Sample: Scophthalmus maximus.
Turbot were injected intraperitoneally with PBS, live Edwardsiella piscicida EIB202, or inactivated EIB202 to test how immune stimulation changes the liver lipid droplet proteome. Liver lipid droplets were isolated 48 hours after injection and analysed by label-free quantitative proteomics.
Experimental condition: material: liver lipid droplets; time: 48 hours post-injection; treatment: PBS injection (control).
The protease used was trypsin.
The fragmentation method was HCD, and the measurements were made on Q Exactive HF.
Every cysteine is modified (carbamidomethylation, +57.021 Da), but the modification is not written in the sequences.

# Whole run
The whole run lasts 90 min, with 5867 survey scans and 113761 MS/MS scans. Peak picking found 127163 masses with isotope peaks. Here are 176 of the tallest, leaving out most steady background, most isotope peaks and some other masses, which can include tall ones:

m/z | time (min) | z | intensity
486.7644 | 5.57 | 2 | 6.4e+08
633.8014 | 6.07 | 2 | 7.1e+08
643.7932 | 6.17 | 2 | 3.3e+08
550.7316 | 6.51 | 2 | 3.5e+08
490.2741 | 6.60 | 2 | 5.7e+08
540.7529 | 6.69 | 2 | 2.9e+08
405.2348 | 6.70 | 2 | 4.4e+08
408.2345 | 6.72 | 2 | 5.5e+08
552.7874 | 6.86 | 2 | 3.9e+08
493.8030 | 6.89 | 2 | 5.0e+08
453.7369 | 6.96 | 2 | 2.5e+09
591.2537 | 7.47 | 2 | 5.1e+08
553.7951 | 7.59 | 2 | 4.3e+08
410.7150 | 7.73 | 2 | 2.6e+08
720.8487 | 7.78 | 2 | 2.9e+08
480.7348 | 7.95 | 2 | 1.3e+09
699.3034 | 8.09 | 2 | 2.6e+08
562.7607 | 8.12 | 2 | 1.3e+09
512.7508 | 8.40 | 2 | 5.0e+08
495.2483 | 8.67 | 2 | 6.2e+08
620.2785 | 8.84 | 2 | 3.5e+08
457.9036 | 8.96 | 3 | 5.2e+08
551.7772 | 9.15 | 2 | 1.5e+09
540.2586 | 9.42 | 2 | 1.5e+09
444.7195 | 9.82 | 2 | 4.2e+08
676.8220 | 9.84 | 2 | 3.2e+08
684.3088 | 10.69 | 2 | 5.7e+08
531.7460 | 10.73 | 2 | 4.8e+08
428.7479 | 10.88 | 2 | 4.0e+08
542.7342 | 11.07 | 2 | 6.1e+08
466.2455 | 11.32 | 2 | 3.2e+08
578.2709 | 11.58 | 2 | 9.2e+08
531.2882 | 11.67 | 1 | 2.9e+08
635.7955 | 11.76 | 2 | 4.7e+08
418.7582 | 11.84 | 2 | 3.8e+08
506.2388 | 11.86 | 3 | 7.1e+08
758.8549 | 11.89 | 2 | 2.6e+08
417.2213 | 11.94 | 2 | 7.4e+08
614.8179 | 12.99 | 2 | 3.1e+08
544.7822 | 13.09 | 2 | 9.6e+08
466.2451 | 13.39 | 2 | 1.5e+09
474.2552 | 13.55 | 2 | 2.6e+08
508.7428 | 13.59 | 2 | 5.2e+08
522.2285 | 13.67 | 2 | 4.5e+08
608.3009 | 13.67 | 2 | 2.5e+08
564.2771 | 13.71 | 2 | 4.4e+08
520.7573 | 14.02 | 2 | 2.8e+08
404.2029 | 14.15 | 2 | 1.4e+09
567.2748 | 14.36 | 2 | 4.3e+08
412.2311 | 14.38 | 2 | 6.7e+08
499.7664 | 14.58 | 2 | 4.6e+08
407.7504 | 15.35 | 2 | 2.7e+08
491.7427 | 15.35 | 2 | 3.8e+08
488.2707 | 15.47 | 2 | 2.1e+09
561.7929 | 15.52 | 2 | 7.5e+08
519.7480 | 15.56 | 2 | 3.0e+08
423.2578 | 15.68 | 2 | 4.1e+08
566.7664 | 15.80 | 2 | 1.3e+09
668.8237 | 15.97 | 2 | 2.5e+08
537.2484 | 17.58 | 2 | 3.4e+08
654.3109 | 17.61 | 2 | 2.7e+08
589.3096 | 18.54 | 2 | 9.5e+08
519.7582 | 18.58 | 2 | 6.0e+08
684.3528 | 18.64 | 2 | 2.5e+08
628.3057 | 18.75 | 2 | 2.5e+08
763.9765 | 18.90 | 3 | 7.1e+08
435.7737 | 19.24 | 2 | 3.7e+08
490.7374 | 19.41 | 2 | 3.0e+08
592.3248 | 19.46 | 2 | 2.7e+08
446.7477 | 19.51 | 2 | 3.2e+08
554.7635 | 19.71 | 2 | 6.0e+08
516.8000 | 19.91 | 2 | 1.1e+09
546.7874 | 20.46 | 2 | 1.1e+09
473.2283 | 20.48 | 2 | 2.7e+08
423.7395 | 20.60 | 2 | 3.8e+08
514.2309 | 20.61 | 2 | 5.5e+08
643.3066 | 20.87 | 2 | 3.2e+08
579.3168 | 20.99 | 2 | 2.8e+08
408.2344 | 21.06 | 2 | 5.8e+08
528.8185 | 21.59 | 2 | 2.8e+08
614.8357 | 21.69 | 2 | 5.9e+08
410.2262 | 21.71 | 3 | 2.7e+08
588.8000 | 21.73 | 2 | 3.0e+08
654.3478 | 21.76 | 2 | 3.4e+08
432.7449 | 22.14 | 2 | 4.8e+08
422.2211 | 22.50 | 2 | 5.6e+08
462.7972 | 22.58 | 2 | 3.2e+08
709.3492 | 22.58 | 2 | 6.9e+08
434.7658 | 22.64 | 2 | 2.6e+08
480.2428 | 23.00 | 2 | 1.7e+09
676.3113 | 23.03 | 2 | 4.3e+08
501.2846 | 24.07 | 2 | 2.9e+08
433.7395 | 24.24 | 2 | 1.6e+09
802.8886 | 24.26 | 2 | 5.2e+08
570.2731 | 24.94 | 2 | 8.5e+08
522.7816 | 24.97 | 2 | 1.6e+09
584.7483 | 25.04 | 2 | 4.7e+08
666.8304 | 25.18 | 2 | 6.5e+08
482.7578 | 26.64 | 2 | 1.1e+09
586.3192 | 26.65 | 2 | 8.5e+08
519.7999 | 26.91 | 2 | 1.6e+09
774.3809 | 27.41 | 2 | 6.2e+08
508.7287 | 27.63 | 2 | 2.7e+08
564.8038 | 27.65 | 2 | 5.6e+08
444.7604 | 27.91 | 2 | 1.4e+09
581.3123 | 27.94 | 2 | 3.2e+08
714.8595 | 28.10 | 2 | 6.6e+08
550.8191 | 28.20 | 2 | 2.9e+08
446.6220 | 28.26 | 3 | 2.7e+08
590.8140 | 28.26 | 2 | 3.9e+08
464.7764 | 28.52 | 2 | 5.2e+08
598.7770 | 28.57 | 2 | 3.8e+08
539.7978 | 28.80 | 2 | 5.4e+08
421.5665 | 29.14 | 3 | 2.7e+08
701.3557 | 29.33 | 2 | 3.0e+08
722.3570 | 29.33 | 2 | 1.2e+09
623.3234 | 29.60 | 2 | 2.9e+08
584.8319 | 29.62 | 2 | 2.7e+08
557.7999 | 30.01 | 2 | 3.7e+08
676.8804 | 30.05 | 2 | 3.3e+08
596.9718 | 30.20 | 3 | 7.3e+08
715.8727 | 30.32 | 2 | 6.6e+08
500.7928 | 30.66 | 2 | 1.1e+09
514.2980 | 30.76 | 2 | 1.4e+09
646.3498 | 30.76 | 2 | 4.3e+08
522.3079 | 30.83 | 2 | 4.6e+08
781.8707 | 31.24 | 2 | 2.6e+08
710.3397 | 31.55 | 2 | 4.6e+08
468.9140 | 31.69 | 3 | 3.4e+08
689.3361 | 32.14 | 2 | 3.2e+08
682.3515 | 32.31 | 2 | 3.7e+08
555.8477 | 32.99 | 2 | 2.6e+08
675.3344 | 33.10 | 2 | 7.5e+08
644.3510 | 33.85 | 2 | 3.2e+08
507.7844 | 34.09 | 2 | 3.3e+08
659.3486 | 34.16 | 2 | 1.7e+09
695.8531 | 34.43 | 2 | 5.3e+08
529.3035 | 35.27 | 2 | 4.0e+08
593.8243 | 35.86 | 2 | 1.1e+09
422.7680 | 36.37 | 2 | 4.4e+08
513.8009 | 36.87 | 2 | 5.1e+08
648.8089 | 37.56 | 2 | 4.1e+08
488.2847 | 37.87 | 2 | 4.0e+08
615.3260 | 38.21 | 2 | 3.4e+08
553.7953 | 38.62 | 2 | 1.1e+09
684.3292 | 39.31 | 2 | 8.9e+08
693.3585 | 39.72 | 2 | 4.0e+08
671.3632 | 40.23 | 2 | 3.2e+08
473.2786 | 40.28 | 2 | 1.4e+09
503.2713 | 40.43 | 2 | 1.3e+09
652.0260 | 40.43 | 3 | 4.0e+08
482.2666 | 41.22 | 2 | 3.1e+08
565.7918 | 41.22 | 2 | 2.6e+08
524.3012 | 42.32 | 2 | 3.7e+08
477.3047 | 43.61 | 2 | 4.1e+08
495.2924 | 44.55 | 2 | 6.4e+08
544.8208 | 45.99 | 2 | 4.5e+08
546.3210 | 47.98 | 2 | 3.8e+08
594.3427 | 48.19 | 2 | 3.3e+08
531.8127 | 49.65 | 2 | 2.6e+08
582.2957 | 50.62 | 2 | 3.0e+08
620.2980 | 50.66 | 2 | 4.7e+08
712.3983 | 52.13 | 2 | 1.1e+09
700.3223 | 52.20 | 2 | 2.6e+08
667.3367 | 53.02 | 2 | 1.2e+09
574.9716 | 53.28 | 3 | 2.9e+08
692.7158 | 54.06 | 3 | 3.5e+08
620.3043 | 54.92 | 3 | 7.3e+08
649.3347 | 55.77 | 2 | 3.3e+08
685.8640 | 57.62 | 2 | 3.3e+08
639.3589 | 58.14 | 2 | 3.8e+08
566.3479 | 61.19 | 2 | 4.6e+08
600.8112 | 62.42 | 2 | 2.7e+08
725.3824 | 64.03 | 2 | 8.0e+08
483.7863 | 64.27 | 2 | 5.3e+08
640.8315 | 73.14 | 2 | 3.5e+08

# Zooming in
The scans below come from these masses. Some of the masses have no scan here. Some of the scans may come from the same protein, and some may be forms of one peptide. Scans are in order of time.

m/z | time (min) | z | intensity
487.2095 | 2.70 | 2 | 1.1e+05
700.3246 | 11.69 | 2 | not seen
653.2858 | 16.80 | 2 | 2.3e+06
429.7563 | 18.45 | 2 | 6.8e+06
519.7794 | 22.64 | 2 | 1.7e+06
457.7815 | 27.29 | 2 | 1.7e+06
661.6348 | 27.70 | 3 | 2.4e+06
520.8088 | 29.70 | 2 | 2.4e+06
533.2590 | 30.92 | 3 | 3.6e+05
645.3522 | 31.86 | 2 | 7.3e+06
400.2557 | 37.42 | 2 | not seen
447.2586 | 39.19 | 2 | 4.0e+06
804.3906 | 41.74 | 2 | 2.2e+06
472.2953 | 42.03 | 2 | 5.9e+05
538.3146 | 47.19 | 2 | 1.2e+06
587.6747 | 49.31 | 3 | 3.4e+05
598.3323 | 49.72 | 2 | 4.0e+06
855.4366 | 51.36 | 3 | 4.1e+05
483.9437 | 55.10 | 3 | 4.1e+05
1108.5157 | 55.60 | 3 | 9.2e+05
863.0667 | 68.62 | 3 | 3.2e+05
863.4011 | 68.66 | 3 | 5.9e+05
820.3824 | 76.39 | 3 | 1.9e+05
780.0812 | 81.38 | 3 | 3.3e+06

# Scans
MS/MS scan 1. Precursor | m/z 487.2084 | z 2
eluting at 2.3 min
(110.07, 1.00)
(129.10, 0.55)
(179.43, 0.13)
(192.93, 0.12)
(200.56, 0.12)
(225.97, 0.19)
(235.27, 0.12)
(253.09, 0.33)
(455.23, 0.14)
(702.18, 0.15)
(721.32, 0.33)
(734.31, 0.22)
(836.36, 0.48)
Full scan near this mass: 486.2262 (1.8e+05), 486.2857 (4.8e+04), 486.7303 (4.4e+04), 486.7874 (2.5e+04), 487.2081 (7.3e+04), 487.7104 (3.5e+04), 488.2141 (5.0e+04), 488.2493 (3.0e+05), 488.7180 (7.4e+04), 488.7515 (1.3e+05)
Fragment assignments: 110.07 = immonium H | 836.36 = y7+ | 721.32 = y6+ | 253.09 = b2+
Best match: HDEVTCGR
Confidence in the match: weak
Source protein: Serine/threonine-protein kinase RIO3 (F2P81_019686, A0A6A4S7T2), if the peptide is right

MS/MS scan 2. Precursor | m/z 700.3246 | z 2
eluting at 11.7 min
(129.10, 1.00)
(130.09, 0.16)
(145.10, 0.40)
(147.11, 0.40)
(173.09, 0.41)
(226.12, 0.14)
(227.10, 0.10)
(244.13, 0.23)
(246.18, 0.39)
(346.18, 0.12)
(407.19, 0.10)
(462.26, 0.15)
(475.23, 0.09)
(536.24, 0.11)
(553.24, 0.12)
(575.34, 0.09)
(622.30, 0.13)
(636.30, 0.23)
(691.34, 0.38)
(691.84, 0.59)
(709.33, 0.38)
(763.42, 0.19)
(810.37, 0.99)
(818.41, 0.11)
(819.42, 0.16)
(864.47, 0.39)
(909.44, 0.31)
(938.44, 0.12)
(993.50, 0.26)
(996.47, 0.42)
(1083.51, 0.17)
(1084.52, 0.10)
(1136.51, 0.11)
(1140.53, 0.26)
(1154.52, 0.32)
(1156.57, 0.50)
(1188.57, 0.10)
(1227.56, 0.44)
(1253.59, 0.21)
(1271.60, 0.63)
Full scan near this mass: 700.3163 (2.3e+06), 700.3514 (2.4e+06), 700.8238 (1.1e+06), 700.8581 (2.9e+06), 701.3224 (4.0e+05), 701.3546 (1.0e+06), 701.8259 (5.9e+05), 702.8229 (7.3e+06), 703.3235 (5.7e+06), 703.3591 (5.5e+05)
Fragment assignments: 810.37 = y7+ | 1227.56 = y12+ | 996.47 = y9+ | 173.09 = b2+ | 145.10 = a2+ | 709.33 = y6+ | 909.44 = y8+ | 1140.53 = y11+ | 1083.51 = y10+ | 622.30 = y5+ | 346.18 = y3+ | 475.23 = y4+
Best match: TASGSSVTSFEGNR
Confidence in the match: very strong
Source protein: N-myc downstream regulated 1a (NDRG1, A0A8D3AKV6)
Probably mixed in: KDYETSTLSEVK/2 at m/z 700.36, with 147.11 = y1+ | 244.13 = b2+ | 246.18 = y2+ | 407.19 = b3+ | 462.26 = y4+ | 536.24 = b4+ | 575.34 = y5+ | 763.42 = y7+ | 864.47 = y8+ | 938.44 = b8+ | 1154.52 = b10+ | 1156.57 = y10+ | 1253.59 = b11+ | 1271.60 = y11+

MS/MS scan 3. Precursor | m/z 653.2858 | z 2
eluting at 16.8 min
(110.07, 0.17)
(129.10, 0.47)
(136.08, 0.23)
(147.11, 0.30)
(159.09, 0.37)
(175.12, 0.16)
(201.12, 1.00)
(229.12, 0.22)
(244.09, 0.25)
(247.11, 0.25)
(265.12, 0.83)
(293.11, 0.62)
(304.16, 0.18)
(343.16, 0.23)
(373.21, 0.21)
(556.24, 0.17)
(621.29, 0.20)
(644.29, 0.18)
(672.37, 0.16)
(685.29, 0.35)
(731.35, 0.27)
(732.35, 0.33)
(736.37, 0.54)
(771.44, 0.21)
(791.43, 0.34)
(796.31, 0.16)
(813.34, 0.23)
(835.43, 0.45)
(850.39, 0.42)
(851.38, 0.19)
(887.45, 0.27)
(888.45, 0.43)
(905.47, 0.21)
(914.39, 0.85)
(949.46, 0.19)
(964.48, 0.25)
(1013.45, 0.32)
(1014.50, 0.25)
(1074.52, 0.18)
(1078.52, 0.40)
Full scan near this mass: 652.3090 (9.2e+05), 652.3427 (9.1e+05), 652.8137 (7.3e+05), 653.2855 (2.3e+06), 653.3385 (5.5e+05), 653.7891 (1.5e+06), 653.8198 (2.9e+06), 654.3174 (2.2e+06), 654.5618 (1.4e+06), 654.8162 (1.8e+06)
Fragment assignments: 914.39 = y7+ | 265.12 = a2+ | 293.11 = b2+ | 129.10 = y1-H2O+ | 850.39 = y7-CH4SO+ | 685.29 = y5+ | 1013.45 = y8+ | 147.11 = y1+ | 813.34 = y6+ | 136.08 = immonium Y | 621.29 = b5+ | 949.46 = y8-CH4SO+ | 556.24 = y4+ | 796.31 = y6-NH3+
Best match: EYVTQEDFM[Oxidation]K
Confidence in the match: very strong
Source protein: 26S proteasome regulatory subunit 10B (F2P81_023994, A0A6A4RY30)
Probably mixed in: DINEVM[Oxidation]NSGLAK/2 at m/z 653.82, with 229.12 = b2+ | 343.16 = b3+ | 736.37 = y7+ | 835.43 = y8+ | 964.48 = y9+ | 1078.52 = y10+

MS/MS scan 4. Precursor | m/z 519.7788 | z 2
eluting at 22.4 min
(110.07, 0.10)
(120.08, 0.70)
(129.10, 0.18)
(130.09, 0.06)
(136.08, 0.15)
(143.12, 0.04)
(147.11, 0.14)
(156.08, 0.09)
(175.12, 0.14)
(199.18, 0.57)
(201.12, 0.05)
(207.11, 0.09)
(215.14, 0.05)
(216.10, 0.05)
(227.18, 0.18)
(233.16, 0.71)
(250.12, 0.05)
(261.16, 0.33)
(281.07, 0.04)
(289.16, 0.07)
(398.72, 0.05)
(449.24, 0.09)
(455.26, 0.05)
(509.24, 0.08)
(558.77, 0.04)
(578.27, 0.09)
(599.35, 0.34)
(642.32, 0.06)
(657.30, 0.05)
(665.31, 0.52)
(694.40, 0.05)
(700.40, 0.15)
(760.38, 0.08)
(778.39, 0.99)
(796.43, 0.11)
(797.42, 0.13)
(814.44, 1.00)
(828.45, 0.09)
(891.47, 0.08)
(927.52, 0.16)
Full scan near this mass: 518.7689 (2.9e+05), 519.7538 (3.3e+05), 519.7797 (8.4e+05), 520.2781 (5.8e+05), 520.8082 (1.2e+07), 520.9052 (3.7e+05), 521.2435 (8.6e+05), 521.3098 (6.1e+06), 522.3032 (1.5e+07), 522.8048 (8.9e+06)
Fragment assignments: 778.39 = y8+ | 233.16 = a2+ | 120.08 = immonium F | 199.18 = internal LL-CO | 665.31 = y7+ | 261.16 = b2+ | 227.18 = internal LL | 129.10 = y1-H2O+ | 147.11 = y1+ | 449.24 = y5+ | 891.47 = y9+ | 760.38 = y8-H2O+ | 130.09 = y1-NH3+ | 201.12 = y2-NH3+ | 216.10 = internal GSA
Best match: FLLSESGSAK
Confidence in the match: very strong
Source protein: hexokinase (LOC118311964, A0A8D3BHX1)

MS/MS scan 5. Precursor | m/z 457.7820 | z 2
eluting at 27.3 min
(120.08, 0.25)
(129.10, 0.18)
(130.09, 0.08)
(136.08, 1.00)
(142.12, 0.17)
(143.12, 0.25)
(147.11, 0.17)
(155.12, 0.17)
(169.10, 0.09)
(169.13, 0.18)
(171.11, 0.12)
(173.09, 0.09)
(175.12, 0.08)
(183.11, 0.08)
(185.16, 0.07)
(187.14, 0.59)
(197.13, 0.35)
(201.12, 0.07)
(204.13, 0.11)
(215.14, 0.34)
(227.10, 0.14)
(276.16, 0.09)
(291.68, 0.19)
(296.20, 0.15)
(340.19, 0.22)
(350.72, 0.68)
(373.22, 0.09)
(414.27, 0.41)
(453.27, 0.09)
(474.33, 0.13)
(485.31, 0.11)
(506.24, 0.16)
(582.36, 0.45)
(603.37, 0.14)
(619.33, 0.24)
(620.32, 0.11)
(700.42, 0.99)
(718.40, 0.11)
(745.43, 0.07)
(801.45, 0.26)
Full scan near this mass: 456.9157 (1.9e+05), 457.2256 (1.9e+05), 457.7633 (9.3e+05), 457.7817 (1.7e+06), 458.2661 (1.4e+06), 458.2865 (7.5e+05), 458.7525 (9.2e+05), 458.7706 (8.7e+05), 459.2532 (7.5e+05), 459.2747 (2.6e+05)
Fragment assignments: 700.42 = y6+ | 350.72 = y6++ | 187.14 = a2+ | 197.13 = b2-H2O+ | 215.14 = b2+ | 340.19 = internal PEL | 129.10 = y1-H2O+ | 147.11 = y1+ | 603.37 = y5+ | 474.33 = y4+ | 453.27 = internal PELL | 130.09 = y1-NH3+
Best match: ITPELLTK
Confidence in the match: very strong
Source protein: hexokinase (LOC118311964, A0A8D3BHX1)

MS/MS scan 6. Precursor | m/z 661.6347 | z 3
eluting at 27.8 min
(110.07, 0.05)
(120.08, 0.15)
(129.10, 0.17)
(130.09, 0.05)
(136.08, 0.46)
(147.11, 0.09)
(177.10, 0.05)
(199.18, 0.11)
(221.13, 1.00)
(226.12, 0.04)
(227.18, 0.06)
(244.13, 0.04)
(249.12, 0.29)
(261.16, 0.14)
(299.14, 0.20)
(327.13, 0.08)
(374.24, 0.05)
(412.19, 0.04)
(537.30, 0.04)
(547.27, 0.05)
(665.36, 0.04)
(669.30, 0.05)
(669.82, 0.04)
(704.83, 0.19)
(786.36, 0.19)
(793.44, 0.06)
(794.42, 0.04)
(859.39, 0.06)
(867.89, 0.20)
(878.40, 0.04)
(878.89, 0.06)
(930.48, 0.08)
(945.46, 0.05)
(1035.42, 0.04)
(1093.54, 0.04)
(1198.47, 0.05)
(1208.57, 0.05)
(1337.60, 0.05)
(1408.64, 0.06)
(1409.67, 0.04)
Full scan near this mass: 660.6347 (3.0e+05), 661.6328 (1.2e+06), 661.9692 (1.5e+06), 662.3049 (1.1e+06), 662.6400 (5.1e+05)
Fragment assignments: 221.13 = a2+ | 136.08 = immonium Y | 249.12 = b2+ | 299.14 = internal YY-CO | 867.89 = y13++ | 786.36 = y12++ | 704.83 = y11++ | 129.10 = y1-H2O+ | 120.08 = immonium F | 261.16 = y2+ | 147.11 = y1+ | 327.13 = internal YY | 930.48 = y7+ | 1408.64 = y11+ | 859.39 = y13-NH3++ | 110.07 = immonium H | 669.30 = y10++ | 130.09 = y1-NH3+ | 547.27 = y8++ | 1337.60 = y10+ | 374.24 = y3+ | 1208.57 = y9+ | 1035.42 = b8-H2O+ | 537.30 = y4+ | 412.19 = b3+ | 244.13 = y2-NH3+ | 1093.54 = y8+ | 665.36 = y5+
Best match: TFYYAEDYHQQYLNK
Confidence in the match: very strong
Source protein: Mitochondrial peptide methionine sulfoxide reductase (SMAX5B_000193, A0A2U9CWM4)

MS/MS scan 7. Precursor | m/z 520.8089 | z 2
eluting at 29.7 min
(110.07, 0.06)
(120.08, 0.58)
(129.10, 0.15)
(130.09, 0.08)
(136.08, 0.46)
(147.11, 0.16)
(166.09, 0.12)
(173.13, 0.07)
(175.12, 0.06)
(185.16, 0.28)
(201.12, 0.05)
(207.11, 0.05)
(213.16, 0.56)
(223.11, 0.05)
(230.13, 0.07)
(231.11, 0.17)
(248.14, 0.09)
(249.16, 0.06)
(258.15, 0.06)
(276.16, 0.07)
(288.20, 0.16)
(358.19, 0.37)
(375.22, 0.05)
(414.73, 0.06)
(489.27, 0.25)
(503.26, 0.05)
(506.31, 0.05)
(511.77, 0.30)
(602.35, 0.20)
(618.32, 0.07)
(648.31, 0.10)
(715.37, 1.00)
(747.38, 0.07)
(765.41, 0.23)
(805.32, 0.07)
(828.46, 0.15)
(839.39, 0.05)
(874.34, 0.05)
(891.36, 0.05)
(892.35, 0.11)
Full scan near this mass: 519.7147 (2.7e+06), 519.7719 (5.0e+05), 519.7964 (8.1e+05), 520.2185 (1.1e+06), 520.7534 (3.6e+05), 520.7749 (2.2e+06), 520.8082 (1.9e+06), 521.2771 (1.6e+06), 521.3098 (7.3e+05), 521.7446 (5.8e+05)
Fragment assignments: none
Best match: unknown

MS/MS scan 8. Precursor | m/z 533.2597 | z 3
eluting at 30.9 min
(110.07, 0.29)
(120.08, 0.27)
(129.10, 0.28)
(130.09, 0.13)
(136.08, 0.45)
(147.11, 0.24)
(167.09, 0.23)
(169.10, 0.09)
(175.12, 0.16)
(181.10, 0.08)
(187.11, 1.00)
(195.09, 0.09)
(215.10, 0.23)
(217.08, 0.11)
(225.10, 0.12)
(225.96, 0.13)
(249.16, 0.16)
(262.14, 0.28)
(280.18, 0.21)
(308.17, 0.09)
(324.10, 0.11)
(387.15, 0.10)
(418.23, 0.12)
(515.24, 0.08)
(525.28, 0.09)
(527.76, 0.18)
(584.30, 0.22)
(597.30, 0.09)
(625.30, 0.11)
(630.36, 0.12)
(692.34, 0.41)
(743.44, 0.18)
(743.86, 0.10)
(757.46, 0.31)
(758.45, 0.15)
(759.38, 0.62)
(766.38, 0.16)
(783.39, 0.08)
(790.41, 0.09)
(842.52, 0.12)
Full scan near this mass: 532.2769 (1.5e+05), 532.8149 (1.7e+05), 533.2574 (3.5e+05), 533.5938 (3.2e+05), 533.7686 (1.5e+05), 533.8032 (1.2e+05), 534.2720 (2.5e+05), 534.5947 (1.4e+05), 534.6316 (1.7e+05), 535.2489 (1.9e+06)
Fragment assignments: 187.11 = a2+ | 759.38 = y7+ | 692.34 = y13++ | 110.07 = immonium H | 215.10 = b2+ | 584.30 = y11++ | 527.76 = y10++ | 175.12 = y1+
Best match: DVSELTGHPEMLGGR
Confidence in the match: strong
Source protein: Bifunctional purine biosynthesis protein ATIC (atic, A0A8D3BTX9)

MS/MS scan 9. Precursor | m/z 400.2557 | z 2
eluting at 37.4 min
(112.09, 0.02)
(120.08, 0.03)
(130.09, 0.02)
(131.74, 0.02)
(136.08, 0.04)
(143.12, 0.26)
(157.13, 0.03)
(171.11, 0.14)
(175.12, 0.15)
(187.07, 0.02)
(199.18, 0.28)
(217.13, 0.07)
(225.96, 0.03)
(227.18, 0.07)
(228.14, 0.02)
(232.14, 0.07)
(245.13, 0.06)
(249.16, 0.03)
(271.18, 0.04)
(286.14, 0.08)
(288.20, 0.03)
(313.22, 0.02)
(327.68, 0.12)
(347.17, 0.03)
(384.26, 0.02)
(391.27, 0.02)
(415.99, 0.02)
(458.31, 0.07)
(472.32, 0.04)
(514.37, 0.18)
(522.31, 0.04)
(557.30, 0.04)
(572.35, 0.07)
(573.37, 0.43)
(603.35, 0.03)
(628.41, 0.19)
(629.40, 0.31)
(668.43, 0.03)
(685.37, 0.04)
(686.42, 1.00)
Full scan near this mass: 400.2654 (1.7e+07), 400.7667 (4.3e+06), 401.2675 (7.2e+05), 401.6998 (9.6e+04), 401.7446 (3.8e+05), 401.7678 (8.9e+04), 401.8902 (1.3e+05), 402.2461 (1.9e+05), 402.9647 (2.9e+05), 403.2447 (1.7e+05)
Fragment assignments: 686.42 = y6+ | 629.40 = y5+ | 199.18 = internal LL-CO | 143.12 = a2+ | 514.37 = y4+ | 175.12 = y1+ | 171.11 = b2+ | 286.14 = b3+ | 227.18 = internal LL | 271.18 = y2-NH3+ | 288.20 = y2+ | 384.26 = y3-NH3+ | 112.09 = immonium R-NH3
Best match: IGDLLLR
Confidence in the match: moderate
Next best: LGDLILR (very weak)
Source protein: Rho guanine nucleotide exchange factor 2-like (arhgef2b, A0A8D3BM91)

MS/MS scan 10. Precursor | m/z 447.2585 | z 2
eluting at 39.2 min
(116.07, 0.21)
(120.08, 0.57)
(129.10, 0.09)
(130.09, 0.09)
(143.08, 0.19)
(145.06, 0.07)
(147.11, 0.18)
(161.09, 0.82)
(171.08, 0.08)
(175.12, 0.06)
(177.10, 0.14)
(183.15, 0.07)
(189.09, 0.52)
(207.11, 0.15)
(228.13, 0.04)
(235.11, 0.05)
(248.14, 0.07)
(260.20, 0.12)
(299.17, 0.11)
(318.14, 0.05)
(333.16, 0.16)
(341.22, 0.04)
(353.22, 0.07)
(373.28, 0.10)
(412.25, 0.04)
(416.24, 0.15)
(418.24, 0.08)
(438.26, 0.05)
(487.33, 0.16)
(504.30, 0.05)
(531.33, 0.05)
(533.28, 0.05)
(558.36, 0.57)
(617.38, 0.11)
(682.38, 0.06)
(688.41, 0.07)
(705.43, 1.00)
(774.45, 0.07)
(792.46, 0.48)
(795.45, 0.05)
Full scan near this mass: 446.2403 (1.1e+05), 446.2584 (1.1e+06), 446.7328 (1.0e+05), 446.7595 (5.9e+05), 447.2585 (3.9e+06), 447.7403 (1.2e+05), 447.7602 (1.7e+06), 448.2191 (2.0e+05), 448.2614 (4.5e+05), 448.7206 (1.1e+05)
Fragment assignments: 705.43 = y6+ | 161.09 = a2+ | 558.36 = y5+ | 120.08 = immonium F | 189.09 = b2+ | 792.46 = y7+ | 147.11 = y1+ | 487.33 = y4+ | 333.16 = internal FAN | 207.11 = internal SF-CO | 260.20 = y2+ | 299.17 = internal ANL | 373.28 = y3+ | 129.10 = y1-H2O+ | 130.09 = y1-NH3+ | 171.08 = b2-H2O+ | 774.45 = y7-H2O+ | 353.22 = y6++ | 318.14 = b3-H2O+ | 438.26 = precursor-H2O++ | 235.11 = internal SF | 412.25 = internal ANLL | 228.13 = internal NL | 341.22 = internal NLL
Best match: TSFANLLK
Confidence in the match: very strong
Source protein: Mitochondrial peptide methionine sulfoxide reductase (SMAX5B_000193, A0A2U9CWM4)

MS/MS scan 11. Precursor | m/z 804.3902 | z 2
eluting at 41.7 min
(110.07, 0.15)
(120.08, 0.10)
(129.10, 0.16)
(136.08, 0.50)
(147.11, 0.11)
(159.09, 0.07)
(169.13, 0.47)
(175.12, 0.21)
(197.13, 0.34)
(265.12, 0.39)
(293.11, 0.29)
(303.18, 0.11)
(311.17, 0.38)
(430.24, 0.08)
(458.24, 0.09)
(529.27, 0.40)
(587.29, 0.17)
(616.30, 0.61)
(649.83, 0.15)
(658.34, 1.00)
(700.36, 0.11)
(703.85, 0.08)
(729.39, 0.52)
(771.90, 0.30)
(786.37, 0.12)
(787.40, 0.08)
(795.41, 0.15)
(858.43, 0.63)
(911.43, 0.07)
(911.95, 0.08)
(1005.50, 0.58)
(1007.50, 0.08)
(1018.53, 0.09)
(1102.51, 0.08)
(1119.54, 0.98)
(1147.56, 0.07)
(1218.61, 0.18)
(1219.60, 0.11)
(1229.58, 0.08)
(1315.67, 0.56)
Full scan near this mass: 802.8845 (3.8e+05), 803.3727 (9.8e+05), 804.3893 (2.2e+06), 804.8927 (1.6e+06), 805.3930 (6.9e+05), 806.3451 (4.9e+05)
Fragment assignments: 658.34 = y11++ | 1119.54 = y9+ | 858.43 = y7+ | 616.30 = y5+ | 1005.50 = y8+ | 1315.67 = y11+ | 729.39 = y6+ | 136.08 = immonium Y | 169.13 = internal PV-CO | 529.27 = y4+ | 265.12 = a2+ | 311.17 = internal PVN | 197.13 = internal PV | 293.11 = b2+ | 175.12 = y1+ | 1218.61 = y10+ | 587.29 = internal PVNFE | 649.83 = y11-NH3++ | 303.18 = y2+ | 120.08 = immonium F | 458.24 = internal PVNF | 1102.51 = y9-NH3+
Best match: YEPVNFELSPEQR
Confidence in the match: very strong
Source protein: Endoplasmic reticulum-Golgi intermediate compartment protein (SMAX5B_009941, A0A2U9BWG0)

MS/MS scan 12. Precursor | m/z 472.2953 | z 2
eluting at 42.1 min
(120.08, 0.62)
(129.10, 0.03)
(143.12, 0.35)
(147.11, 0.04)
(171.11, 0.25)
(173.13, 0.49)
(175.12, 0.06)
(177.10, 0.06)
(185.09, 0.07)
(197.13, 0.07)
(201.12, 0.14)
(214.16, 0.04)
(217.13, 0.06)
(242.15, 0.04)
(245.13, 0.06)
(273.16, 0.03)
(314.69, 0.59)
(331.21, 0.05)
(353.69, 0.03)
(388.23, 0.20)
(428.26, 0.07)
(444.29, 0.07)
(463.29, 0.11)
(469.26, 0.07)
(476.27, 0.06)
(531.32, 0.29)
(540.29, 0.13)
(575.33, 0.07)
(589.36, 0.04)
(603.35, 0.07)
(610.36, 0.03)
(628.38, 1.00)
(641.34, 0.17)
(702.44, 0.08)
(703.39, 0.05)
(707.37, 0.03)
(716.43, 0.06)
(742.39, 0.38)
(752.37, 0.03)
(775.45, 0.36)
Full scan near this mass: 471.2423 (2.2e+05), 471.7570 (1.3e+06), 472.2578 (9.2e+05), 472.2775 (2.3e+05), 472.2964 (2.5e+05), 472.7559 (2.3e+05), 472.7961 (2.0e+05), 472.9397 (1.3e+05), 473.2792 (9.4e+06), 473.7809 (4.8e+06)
Fragment assignments: 463.29 = precursor-H2O++ | 702.44 = y6+ | 476.27 = y4+ | 214.16 = a2+ | 589.36 = y5+ | 147.11 = y1+ | 242.15 = b2+ | 129.10 = y1-H2O+
Best match: QILIDLTK
Confidence in the match: moderate
Source protein: hexokinase (LOC118311964, A0A8D3BHX1), if the peptide is right

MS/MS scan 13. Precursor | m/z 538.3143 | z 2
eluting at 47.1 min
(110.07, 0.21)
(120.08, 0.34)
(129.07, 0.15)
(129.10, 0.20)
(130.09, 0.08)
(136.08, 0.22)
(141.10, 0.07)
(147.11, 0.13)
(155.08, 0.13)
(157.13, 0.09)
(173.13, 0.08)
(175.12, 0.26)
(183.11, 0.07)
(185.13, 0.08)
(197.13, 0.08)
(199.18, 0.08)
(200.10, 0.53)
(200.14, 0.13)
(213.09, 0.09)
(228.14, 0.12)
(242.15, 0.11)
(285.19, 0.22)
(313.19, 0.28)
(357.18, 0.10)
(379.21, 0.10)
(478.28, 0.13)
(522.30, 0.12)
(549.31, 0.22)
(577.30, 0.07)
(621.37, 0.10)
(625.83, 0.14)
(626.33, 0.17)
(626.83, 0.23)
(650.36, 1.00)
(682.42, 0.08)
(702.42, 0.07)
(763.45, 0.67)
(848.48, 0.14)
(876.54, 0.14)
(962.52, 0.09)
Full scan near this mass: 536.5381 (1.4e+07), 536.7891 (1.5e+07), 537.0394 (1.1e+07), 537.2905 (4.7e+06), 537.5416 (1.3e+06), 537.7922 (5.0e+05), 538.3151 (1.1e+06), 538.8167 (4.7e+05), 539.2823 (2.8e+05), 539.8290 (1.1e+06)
Fragment assignments: 650.36 = y6+ | 763.45 = y7+ | 200.10 = b3+ | 120.08 = immonium F | 313.19 = b4+ | 175.12 = y1+ | 549.31 = y5+ | 285.19 = a4+ | 129.07 = b2+ | 876.54 = y8+ | 478.28 = y4+ | 228.14 = internal AVG | 379.21 = y3+ | 157.13 = internal AL-CO | 185.13 = internal AL
Best match: GAALITAVGFR
Confidence in the match: very strong
Source protein: hexokinase (LOC118311964, A0A8D3BHX1)

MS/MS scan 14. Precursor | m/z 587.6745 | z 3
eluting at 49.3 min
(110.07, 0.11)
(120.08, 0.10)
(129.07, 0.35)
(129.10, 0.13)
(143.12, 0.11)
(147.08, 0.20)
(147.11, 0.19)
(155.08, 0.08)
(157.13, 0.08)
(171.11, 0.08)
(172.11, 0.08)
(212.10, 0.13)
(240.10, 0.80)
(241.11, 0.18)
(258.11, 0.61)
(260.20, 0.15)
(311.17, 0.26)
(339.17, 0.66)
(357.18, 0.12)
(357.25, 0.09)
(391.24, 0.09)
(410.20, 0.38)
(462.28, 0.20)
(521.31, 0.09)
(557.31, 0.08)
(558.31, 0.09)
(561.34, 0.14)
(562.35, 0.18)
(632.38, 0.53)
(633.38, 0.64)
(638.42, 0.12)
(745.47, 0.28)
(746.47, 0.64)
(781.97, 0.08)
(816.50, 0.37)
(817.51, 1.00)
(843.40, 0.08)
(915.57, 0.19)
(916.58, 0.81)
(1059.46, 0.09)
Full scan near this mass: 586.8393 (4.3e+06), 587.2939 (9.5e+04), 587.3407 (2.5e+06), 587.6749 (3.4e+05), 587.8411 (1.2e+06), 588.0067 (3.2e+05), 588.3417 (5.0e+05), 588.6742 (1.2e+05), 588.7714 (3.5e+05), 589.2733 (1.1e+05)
Fragment assignments: 633.38 = y11++ | 147.11 = y1+ | 260.20 = y2+ | 129.10 = y1-H2O+ | 638.42 = y6+ | 110.07 = immonium H | 357.25 = y3+ | 521.31 = y14+++ | 172.11 = a2+
Best match: QAPAQLYTLHPALPLK
Confidence in the match: moderate
Source protein: Bifunctional purine biosynthesis protein ATIC (atic, A0A8D3BTX9), if the peptide is right

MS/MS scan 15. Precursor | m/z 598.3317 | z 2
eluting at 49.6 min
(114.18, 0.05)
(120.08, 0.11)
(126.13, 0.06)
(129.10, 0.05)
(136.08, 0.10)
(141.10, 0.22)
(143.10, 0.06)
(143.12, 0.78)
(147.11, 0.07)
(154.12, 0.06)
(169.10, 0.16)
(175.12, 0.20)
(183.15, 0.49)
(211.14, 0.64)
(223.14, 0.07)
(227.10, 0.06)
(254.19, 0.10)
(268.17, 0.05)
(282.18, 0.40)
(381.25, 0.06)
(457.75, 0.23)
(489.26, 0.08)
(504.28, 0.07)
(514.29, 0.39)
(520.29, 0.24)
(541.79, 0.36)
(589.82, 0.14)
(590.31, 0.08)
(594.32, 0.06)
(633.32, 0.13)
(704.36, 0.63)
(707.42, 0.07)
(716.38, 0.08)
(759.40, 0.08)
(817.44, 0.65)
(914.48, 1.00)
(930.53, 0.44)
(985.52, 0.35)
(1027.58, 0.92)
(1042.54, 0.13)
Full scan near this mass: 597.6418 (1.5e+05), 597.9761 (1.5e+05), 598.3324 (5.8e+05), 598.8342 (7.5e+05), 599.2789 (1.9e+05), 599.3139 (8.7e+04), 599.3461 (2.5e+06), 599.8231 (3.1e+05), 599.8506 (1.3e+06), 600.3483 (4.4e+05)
Fragment assignments: none
Best match: unassigned

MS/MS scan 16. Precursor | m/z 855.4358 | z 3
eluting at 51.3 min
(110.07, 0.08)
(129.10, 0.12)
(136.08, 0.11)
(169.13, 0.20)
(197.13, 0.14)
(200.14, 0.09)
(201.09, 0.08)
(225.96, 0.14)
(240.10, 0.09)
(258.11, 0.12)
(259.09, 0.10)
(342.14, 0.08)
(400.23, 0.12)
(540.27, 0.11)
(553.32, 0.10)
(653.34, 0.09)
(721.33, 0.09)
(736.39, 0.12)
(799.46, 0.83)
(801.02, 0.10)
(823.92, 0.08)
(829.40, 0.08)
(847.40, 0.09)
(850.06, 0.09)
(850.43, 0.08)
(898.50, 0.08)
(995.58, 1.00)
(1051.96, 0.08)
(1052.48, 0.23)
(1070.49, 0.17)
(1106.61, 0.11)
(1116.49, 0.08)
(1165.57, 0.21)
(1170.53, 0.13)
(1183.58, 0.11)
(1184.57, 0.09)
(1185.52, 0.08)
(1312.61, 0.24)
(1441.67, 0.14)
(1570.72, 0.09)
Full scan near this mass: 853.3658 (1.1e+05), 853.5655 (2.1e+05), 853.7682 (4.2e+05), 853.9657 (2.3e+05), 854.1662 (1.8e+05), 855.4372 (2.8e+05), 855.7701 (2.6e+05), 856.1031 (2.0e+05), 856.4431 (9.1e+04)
Fragment assignments: 995.58 = y9+ | 799.46 = y7+ | 1312.61 = b13+ | 1052.48 = b11-H2O+ | 1165.57 = b12-H2O+ | 169.13 = internal PV-CO | 1070.49 = b11+ | 1441.67 = b14+ | 197.13 = internal PV | 258.11 = internal EQ | 129.10 = y1-H2O+ | 400.23 = y7++ | 736.39 = b7-H2O+ | 1106.61 = y10-NH3+ | 1183.58 = b12+ | 540.27 = internal PDEVV | 259.09 = internal EE | 553.32 = y10-H2O++ | 240.10 = internal EQ-H2O | 721.33 = b14++ | 201.09 = b2+ | 110.07 = immonium H
Best match: EAVVFHADGGSLEEQPVPDEVVLK
Confidence in the match: strong
Source protein: Serine/threonine-protein kinase RIO3 (F2P81_019686, A0A6A4S7T2)

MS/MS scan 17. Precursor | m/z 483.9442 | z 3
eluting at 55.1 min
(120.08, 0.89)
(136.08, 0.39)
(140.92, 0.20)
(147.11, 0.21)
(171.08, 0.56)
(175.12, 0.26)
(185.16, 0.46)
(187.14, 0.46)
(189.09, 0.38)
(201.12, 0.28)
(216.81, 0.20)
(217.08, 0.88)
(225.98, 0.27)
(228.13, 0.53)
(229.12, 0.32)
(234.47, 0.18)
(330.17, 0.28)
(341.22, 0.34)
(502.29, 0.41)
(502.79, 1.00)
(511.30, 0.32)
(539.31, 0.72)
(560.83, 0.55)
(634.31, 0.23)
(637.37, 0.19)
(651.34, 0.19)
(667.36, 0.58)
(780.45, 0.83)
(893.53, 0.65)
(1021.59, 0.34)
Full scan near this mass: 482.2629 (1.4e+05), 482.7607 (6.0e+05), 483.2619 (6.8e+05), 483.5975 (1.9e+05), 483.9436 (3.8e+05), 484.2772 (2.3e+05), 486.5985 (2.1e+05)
Fragment assignments: 502.79 = y8-NH3++ | 217.08 = b2+ | 780.45 = y6+ | 539.31 = y4+ | 893.53 = y7+ | 667.36 = y5+ | 560.83 = y9++ | 228.13 = internal VQ | 189.09 = a2+ | 341.22 = internal LVQ | 1021.59 = y8+ | 229.12 = internal DL | 511.30 = y8++ | 201.12 = internal DL-CO | 330.17 = b3+ | 175.12 = y1+
Best match: TDLVQIIQHNLR
Confidence in the match: very strong
Source protein: Midasin (SMAX5B_019437, A0A2U9CSM8)

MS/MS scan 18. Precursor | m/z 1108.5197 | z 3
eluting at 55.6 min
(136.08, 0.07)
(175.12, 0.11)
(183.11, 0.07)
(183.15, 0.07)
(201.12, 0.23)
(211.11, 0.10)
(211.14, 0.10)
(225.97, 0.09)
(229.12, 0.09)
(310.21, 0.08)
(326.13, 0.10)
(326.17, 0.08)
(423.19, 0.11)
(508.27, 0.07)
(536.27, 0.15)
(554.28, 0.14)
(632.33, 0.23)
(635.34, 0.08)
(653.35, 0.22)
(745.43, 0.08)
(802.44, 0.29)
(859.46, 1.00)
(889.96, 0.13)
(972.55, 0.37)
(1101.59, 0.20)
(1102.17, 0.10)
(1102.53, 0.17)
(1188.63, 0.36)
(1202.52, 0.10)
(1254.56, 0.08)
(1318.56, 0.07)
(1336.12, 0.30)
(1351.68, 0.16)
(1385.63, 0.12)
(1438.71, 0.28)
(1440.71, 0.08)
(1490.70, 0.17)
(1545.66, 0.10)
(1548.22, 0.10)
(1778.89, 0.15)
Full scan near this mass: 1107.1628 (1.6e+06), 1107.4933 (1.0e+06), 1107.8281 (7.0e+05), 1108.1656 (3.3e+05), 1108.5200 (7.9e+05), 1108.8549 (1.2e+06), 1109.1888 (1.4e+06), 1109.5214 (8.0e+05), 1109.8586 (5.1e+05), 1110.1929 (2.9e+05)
Fragment assignments: 859.46 = y8+ | 972.55 = y9+ | 1188.63 = y11+ | 802.44 = y7+ | 1438.71 = y13+ | 632.33 = y5+ | 201.12 = a2+ | 653.35 = b6+ | 1101.59 = y10+ | 1102.53 = precursor-H2O+++ | 1490.70 = y27++ | 1351.68 = y12+ | 536.27 = b5-H2O+ | 1778.89 = y17+ | 554.28 = b5+ | 889.96 = y17++ | 1385.63 = y25++ | 423.19 = b4-H2O+ | 175.12 = y1+ | 211.14 = internal PL | 1548.22 = y28++ | 1545.66 = b13+ | 211.11 = b2-H2O+ | 326.13 = b3-H2O+ | 229.12 = b2+ | 1254.56 = y23++ | 635.34 = b6-H2O+ | 745.43 = y6+ | 326.17 = internal DPL | 310.21 = internal PLV | 183.15 = internal PL-CO | 136.08 = immonium Y
Best match: EVDPLVYNM[Oxidation]SHEDPGSVSYSEIGGLSEQIR
Confidence in the match: very strong
Source protein: 26S proteasome regulatory subunit 10B (F2P81_023994, A0A6A4RY30)

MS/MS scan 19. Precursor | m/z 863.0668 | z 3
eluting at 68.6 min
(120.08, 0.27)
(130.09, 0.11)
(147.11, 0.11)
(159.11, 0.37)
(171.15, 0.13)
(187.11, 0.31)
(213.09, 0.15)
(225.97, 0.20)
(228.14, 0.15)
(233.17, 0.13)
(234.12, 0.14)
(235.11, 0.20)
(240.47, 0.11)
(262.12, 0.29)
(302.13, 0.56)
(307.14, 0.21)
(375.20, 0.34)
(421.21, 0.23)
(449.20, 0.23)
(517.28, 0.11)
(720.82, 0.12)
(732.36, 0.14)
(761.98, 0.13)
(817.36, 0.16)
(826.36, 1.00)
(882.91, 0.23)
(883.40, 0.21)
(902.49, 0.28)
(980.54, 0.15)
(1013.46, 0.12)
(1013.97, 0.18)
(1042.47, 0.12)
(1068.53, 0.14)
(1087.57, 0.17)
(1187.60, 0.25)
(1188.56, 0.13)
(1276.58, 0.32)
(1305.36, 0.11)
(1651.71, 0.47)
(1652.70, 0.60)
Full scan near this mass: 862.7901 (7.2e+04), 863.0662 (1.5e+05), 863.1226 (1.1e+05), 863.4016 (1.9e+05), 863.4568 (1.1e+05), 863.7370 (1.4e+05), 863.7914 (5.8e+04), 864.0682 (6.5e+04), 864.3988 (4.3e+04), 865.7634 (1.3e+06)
Fragment assignments: 826.36 = y13++ | 1652.70 = y13+ M+1 | 302.13 = b3+ | 1651.71 = y13+ | 159.11 = a2+ | 375.20 = internal FIN | 1276.58 = y10+ | 187.11 = b2+ | 262.12 = internal NF | 120.08 = immonium F | 882.91 = y14++ | 449.20 = b4+ | 421.21 = a4+ | 307.14 = y2+ | 1013.97 = y16++ M+1 | 817.36 = y13-H2O++ | 213.09 = internal PD | 228.14 = internal IN | 234.12 = internal NF-CO | 1042.47 = y8+ | 1013.46 = y16++ | 130.09 = y1-NH3+ | 147.11 = y1+
Best match: SVDFINFIPDYPHTEFTQECK
Confidence in the match: very strong
Source protein: Serine/threonine-protein kinase RIO3 (F2P81_019686, A0A6A4S7T2)

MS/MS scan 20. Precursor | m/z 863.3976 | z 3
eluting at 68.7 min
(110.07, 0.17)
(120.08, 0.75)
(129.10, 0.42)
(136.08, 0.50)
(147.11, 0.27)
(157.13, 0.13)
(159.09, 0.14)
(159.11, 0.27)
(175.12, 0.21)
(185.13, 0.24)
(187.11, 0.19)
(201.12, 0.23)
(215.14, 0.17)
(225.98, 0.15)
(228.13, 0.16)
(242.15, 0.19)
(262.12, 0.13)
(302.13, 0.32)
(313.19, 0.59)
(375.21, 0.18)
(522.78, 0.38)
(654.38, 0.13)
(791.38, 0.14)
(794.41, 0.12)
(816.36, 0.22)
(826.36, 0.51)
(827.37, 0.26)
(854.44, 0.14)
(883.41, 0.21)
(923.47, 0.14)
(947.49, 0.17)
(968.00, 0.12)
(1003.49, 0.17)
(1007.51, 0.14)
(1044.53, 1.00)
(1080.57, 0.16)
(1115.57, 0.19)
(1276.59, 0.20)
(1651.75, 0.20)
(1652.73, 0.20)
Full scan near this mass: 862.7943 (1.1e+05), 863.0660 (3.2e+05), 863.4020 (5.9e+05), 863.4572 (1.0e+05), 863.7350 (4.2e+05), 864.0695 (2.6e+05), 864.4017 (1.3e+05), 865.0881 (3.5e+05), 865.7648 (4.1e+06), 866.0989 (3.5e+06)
Fragment assignments: 120.08 = immonium F | 826.36 = y13++ | 136.08 = immonium Y | 129.10 = y1-H2O+ | 302.13 = b3+ | 159.11 = a2+ | 147.11 = y1+ | 187.11 = b2+ | 375.21 = internal FIN | 110.07 = immonium H
Best match: SVDFINFIPDYPHTEFTQECK picked at isotope +1
Confidence in the match: very weak
Next best: SVDFIN[Deamidated]FIPDYPHTEFTQECK (very weak)
Source protein: Serine/threonine-protein kinase RIO3 (F2P81_019686, A0A6A4S7T2), if the peptide is right

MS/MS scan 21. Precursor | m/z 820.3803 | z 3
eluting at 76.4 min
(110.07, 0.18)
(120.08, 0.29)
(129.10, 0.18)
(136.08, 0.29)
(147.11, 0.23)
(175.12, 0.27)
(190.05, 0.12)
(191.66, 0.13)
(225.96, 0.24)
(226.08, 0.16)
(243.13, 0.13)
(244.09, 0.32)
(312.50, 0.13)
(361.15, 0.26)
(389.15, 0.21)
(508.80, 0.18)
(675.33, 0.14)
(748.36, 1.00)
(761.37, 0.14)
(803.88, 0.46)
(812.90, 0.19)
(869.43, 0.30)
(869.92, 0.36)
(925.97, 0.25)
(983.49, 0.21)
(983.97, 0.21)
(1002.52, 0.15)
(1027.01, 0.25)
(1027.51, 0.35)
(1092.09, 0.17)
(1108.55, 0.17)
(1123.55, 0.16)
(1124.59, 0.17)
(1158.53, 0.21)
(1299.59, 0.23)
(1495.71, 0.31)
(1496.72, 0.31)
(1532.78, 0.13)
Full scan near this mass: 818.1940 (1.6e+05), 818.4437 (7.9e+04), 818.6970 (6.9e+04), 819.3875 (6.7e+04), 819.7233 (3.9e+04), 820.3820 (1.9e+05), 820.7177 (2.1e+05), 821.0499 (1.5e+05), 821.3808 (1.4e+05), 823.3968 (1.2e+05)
Fragment assignments: 748.36 = y11++ | 803.88 = y12-H2O++ | 1027.51 = y16++ M+1 | 244.09 = b2+ | 1496.72 = y11+ M+1 | 1495.71 = y11+ | 869.43 = y13++ | 136.08 = immonium Y | 120.08 = immonium F | 175.12 = y1+ | 925.97 = y14++ | 1027.01 = y16++ | 1299.59 = y9+ | 389.15 = b3-H2O+ | 983.49 = y15++ | 812.90 = y12++ | 110.07 = immonium H | 1108.55 = y17++ | 226.08 = b2-H2O+ | 1002.52 = y7+ | 761.37 = y5+ | 243.13 = y3++
Best match: ENYSDLLEPVCHQLFEFYR
Confidence in the match: very strong
Source protein: Hyccin (F2P81_023550, A0A6A4RXU3)

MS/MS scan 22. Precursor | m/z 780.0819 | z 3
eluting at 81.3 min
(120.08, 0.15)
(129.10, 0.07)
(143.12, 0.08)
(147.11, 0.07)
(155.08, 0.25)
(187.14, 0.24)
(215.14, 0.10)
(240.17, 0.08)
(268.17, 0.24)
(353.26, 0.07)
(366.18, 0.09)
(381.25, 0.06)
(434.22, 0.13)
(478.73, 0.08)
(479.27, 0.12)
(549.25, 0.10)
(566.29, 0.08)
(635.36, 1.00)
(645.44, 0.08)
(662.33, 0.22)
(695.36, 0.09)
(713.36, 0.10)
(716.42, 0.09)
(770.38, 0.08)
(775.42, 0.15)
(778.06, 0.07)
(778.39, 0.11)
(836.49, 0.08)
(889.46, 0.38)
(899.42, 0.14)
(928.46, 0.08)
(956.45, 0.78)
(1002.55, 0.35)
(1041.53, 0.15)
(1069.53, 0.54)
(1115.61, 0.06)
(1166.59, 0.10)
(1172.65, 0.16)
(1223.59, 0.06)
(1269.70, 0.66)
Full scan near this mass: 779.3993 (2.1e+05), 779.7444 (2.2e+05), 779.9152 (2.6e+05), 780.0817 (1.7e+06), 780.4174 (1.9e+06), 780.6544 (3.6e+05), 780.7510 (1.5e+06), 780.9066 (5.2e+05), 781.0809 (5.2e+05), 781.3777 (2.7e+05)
Fragment assignments: 635.36 = y12++ | 956.45 = b9+ | 1269.70 = y12+ | 1069.53 = b10+ | 889.46 = y8+ | 1002.55 = y9+ | 155.08 = internal PG | 268.17 = internal GIP | 662.33 = y6+ | 1172.65 = y11+ | 775.42 = y7+ | 120.08 = immonium F | 1041.53 = a10+ | 899.42 = b8+ | 434.22 = y4+ | 479.27 = b4+ | 549.25 = y5+ | 713.36 = b6+ | 1166.59 = b11+ | 366.18 = b3+ | 695.36 = b6-H2O+ | 566.29 = b5+ | 478.73 = b9++ | 770.38 = b7+ | 147.11 = y1+ | 129.10 = y1-H2O+ | 381.25 = internal IPGI | 1223.59 = b12+
Best match: IDHLSFGEGIPGIINLLDGTEK
Confidence in the match: very strong
Source protein: Endoplasmic reticulum-Golgi intermediate compartment protein (SMAX5B_009941, A0A2U9BWG0)

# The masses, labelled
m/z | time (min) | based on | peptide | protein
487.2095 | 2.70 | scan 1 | HDEVTCGR (only a guess) | Serine/threonine-protein kinase RIO3 (A0A6A4S7T2), if the peptide is right
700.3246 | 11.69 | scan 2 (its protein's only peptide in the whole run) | TASGSSVTSFEGNR | NDRG1 (rests on one peptide)
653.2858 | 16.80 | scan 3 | EYVTQEDFM[Oxidation]K | 26S proteasome regulatory subunit 10B (A0A6A4RY30)
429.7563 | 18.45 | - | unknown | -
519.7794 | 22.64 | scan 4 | FLLSESGSAK | hexokinase (A0A8D3BHX1)
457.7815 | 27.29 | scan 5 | ITPELLTK | hexokinase (A0A8D3BHX1)
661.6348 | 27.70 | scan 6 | TFYYAEDYHQQYLNK | Mitochondrial peptide methionine sulfoxide reductase (A0A2U9CWM4)
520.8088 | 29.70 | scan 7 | unknown | -
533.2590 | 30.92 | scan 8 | DVSELTGHPEMLGGR | atic
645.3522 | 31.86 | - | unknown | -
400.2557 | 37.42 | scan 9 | IGDLLLR (I or L uncertain) | arhgef2b
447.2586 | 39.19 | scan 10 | TSFANLLK | Mitochondrial peptide methionine sulfoxide reductase (A0A2U9CWM4)
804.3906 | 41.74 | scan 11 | YEPVNFELSPEQR | Endoplasmic reticulum-Golgi intermediate compartment protein (A0A2U9BWG0)
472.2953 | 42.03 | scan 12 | QILIDLTK (uncertain) | hexokinase (A0A8D3BHX1), if the peptide is right
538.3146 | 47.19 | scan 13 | GAALITAVGFR | hexokinase (A0A8D3BHX1)
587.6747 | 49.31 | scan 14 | QAPAQLYTLHPALPLK (uncertain) | atic, if the peptide is right
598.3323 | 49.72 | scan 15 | unknown | -
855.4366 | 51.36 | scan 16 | EAVVFHADGGSLEEQPVPDEVVLK | Serine/threonine-protein kinase RIO3 (A0A6A4S7T2)
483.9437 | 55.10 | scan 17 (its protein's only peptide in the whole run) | TDLVQIIQHNLR | Midasin (A0A2U9CSM8) (rests on one peptide)
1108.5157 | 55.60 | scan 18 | EVDPLVYNM[Oxidation]SHEDPGSVSYSEIGGLSEQIR | 26S proteasome regulatory subunit 10B (A0A6A4RY30)
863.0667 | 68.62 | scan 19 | SVDFINFIPDYPHTEFTQECK | Serine/threonine-protein kinase RIO3 (A0A6A4S7T2)
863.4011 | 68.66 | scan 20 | SVDFINFIPDYPHTEFTQECK picked at isotope +1 (only a guess) | Serine/threonine-protein kinase RIO3 (A0A6A4S7T2), if the peptide is right
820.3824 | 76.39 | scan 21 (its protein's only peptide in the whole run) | ENYSDLLEPVCHQLFEFYR | Hyccin (A0A6A4RXU3) (rests on one peptide)
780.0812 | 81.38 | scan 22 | IDHLSFGEGIPGIINLLDGTEK | Endoplasmic reticulum-Golgi intermediate compartment protein (A0A2U9BWG0)

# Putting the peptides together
- Scans 3 and 18: 2 peptides of 26S proteasome regulatory subunit 10B (F2P81_023994, A0A6A4RY30). These scans cover residues 136-165 and 382-391 of its 411 residues.
- Scans 4, 5 and 13: 3 peptides of hexokinase (LOC118311964, A0A8D3BHX1). These scans cover residues 345-352, 463-472 and 921-931 of its 940 residues. Scan 12 may belong here too.
- Scans 6 and 10: 2 peptides of Mitochondrial peptide methionine sulfoxide reductase (SMAX5B_000193, A0A2U9CWM4). These scans cover residues 131-138 and 203-217 of its 240 residues.
- Scans 11 and 22: 2 peptides of Endoplasmic reticulum-Golgi intermediate compartment protein (SMAX5B_009941, A0A2U9BWG0). These scans cover residues 25-37 and 132-153 of its 293 residues.
- Scans 16 and 19: 2 peptides of Serine/threonine-protein kinase RIO3 (F2P81_019686, A0A6A4S7T2). These scans cover residues 196-219 and 497-517 of its 642 residues. Scans 1 and 20 may belong here too.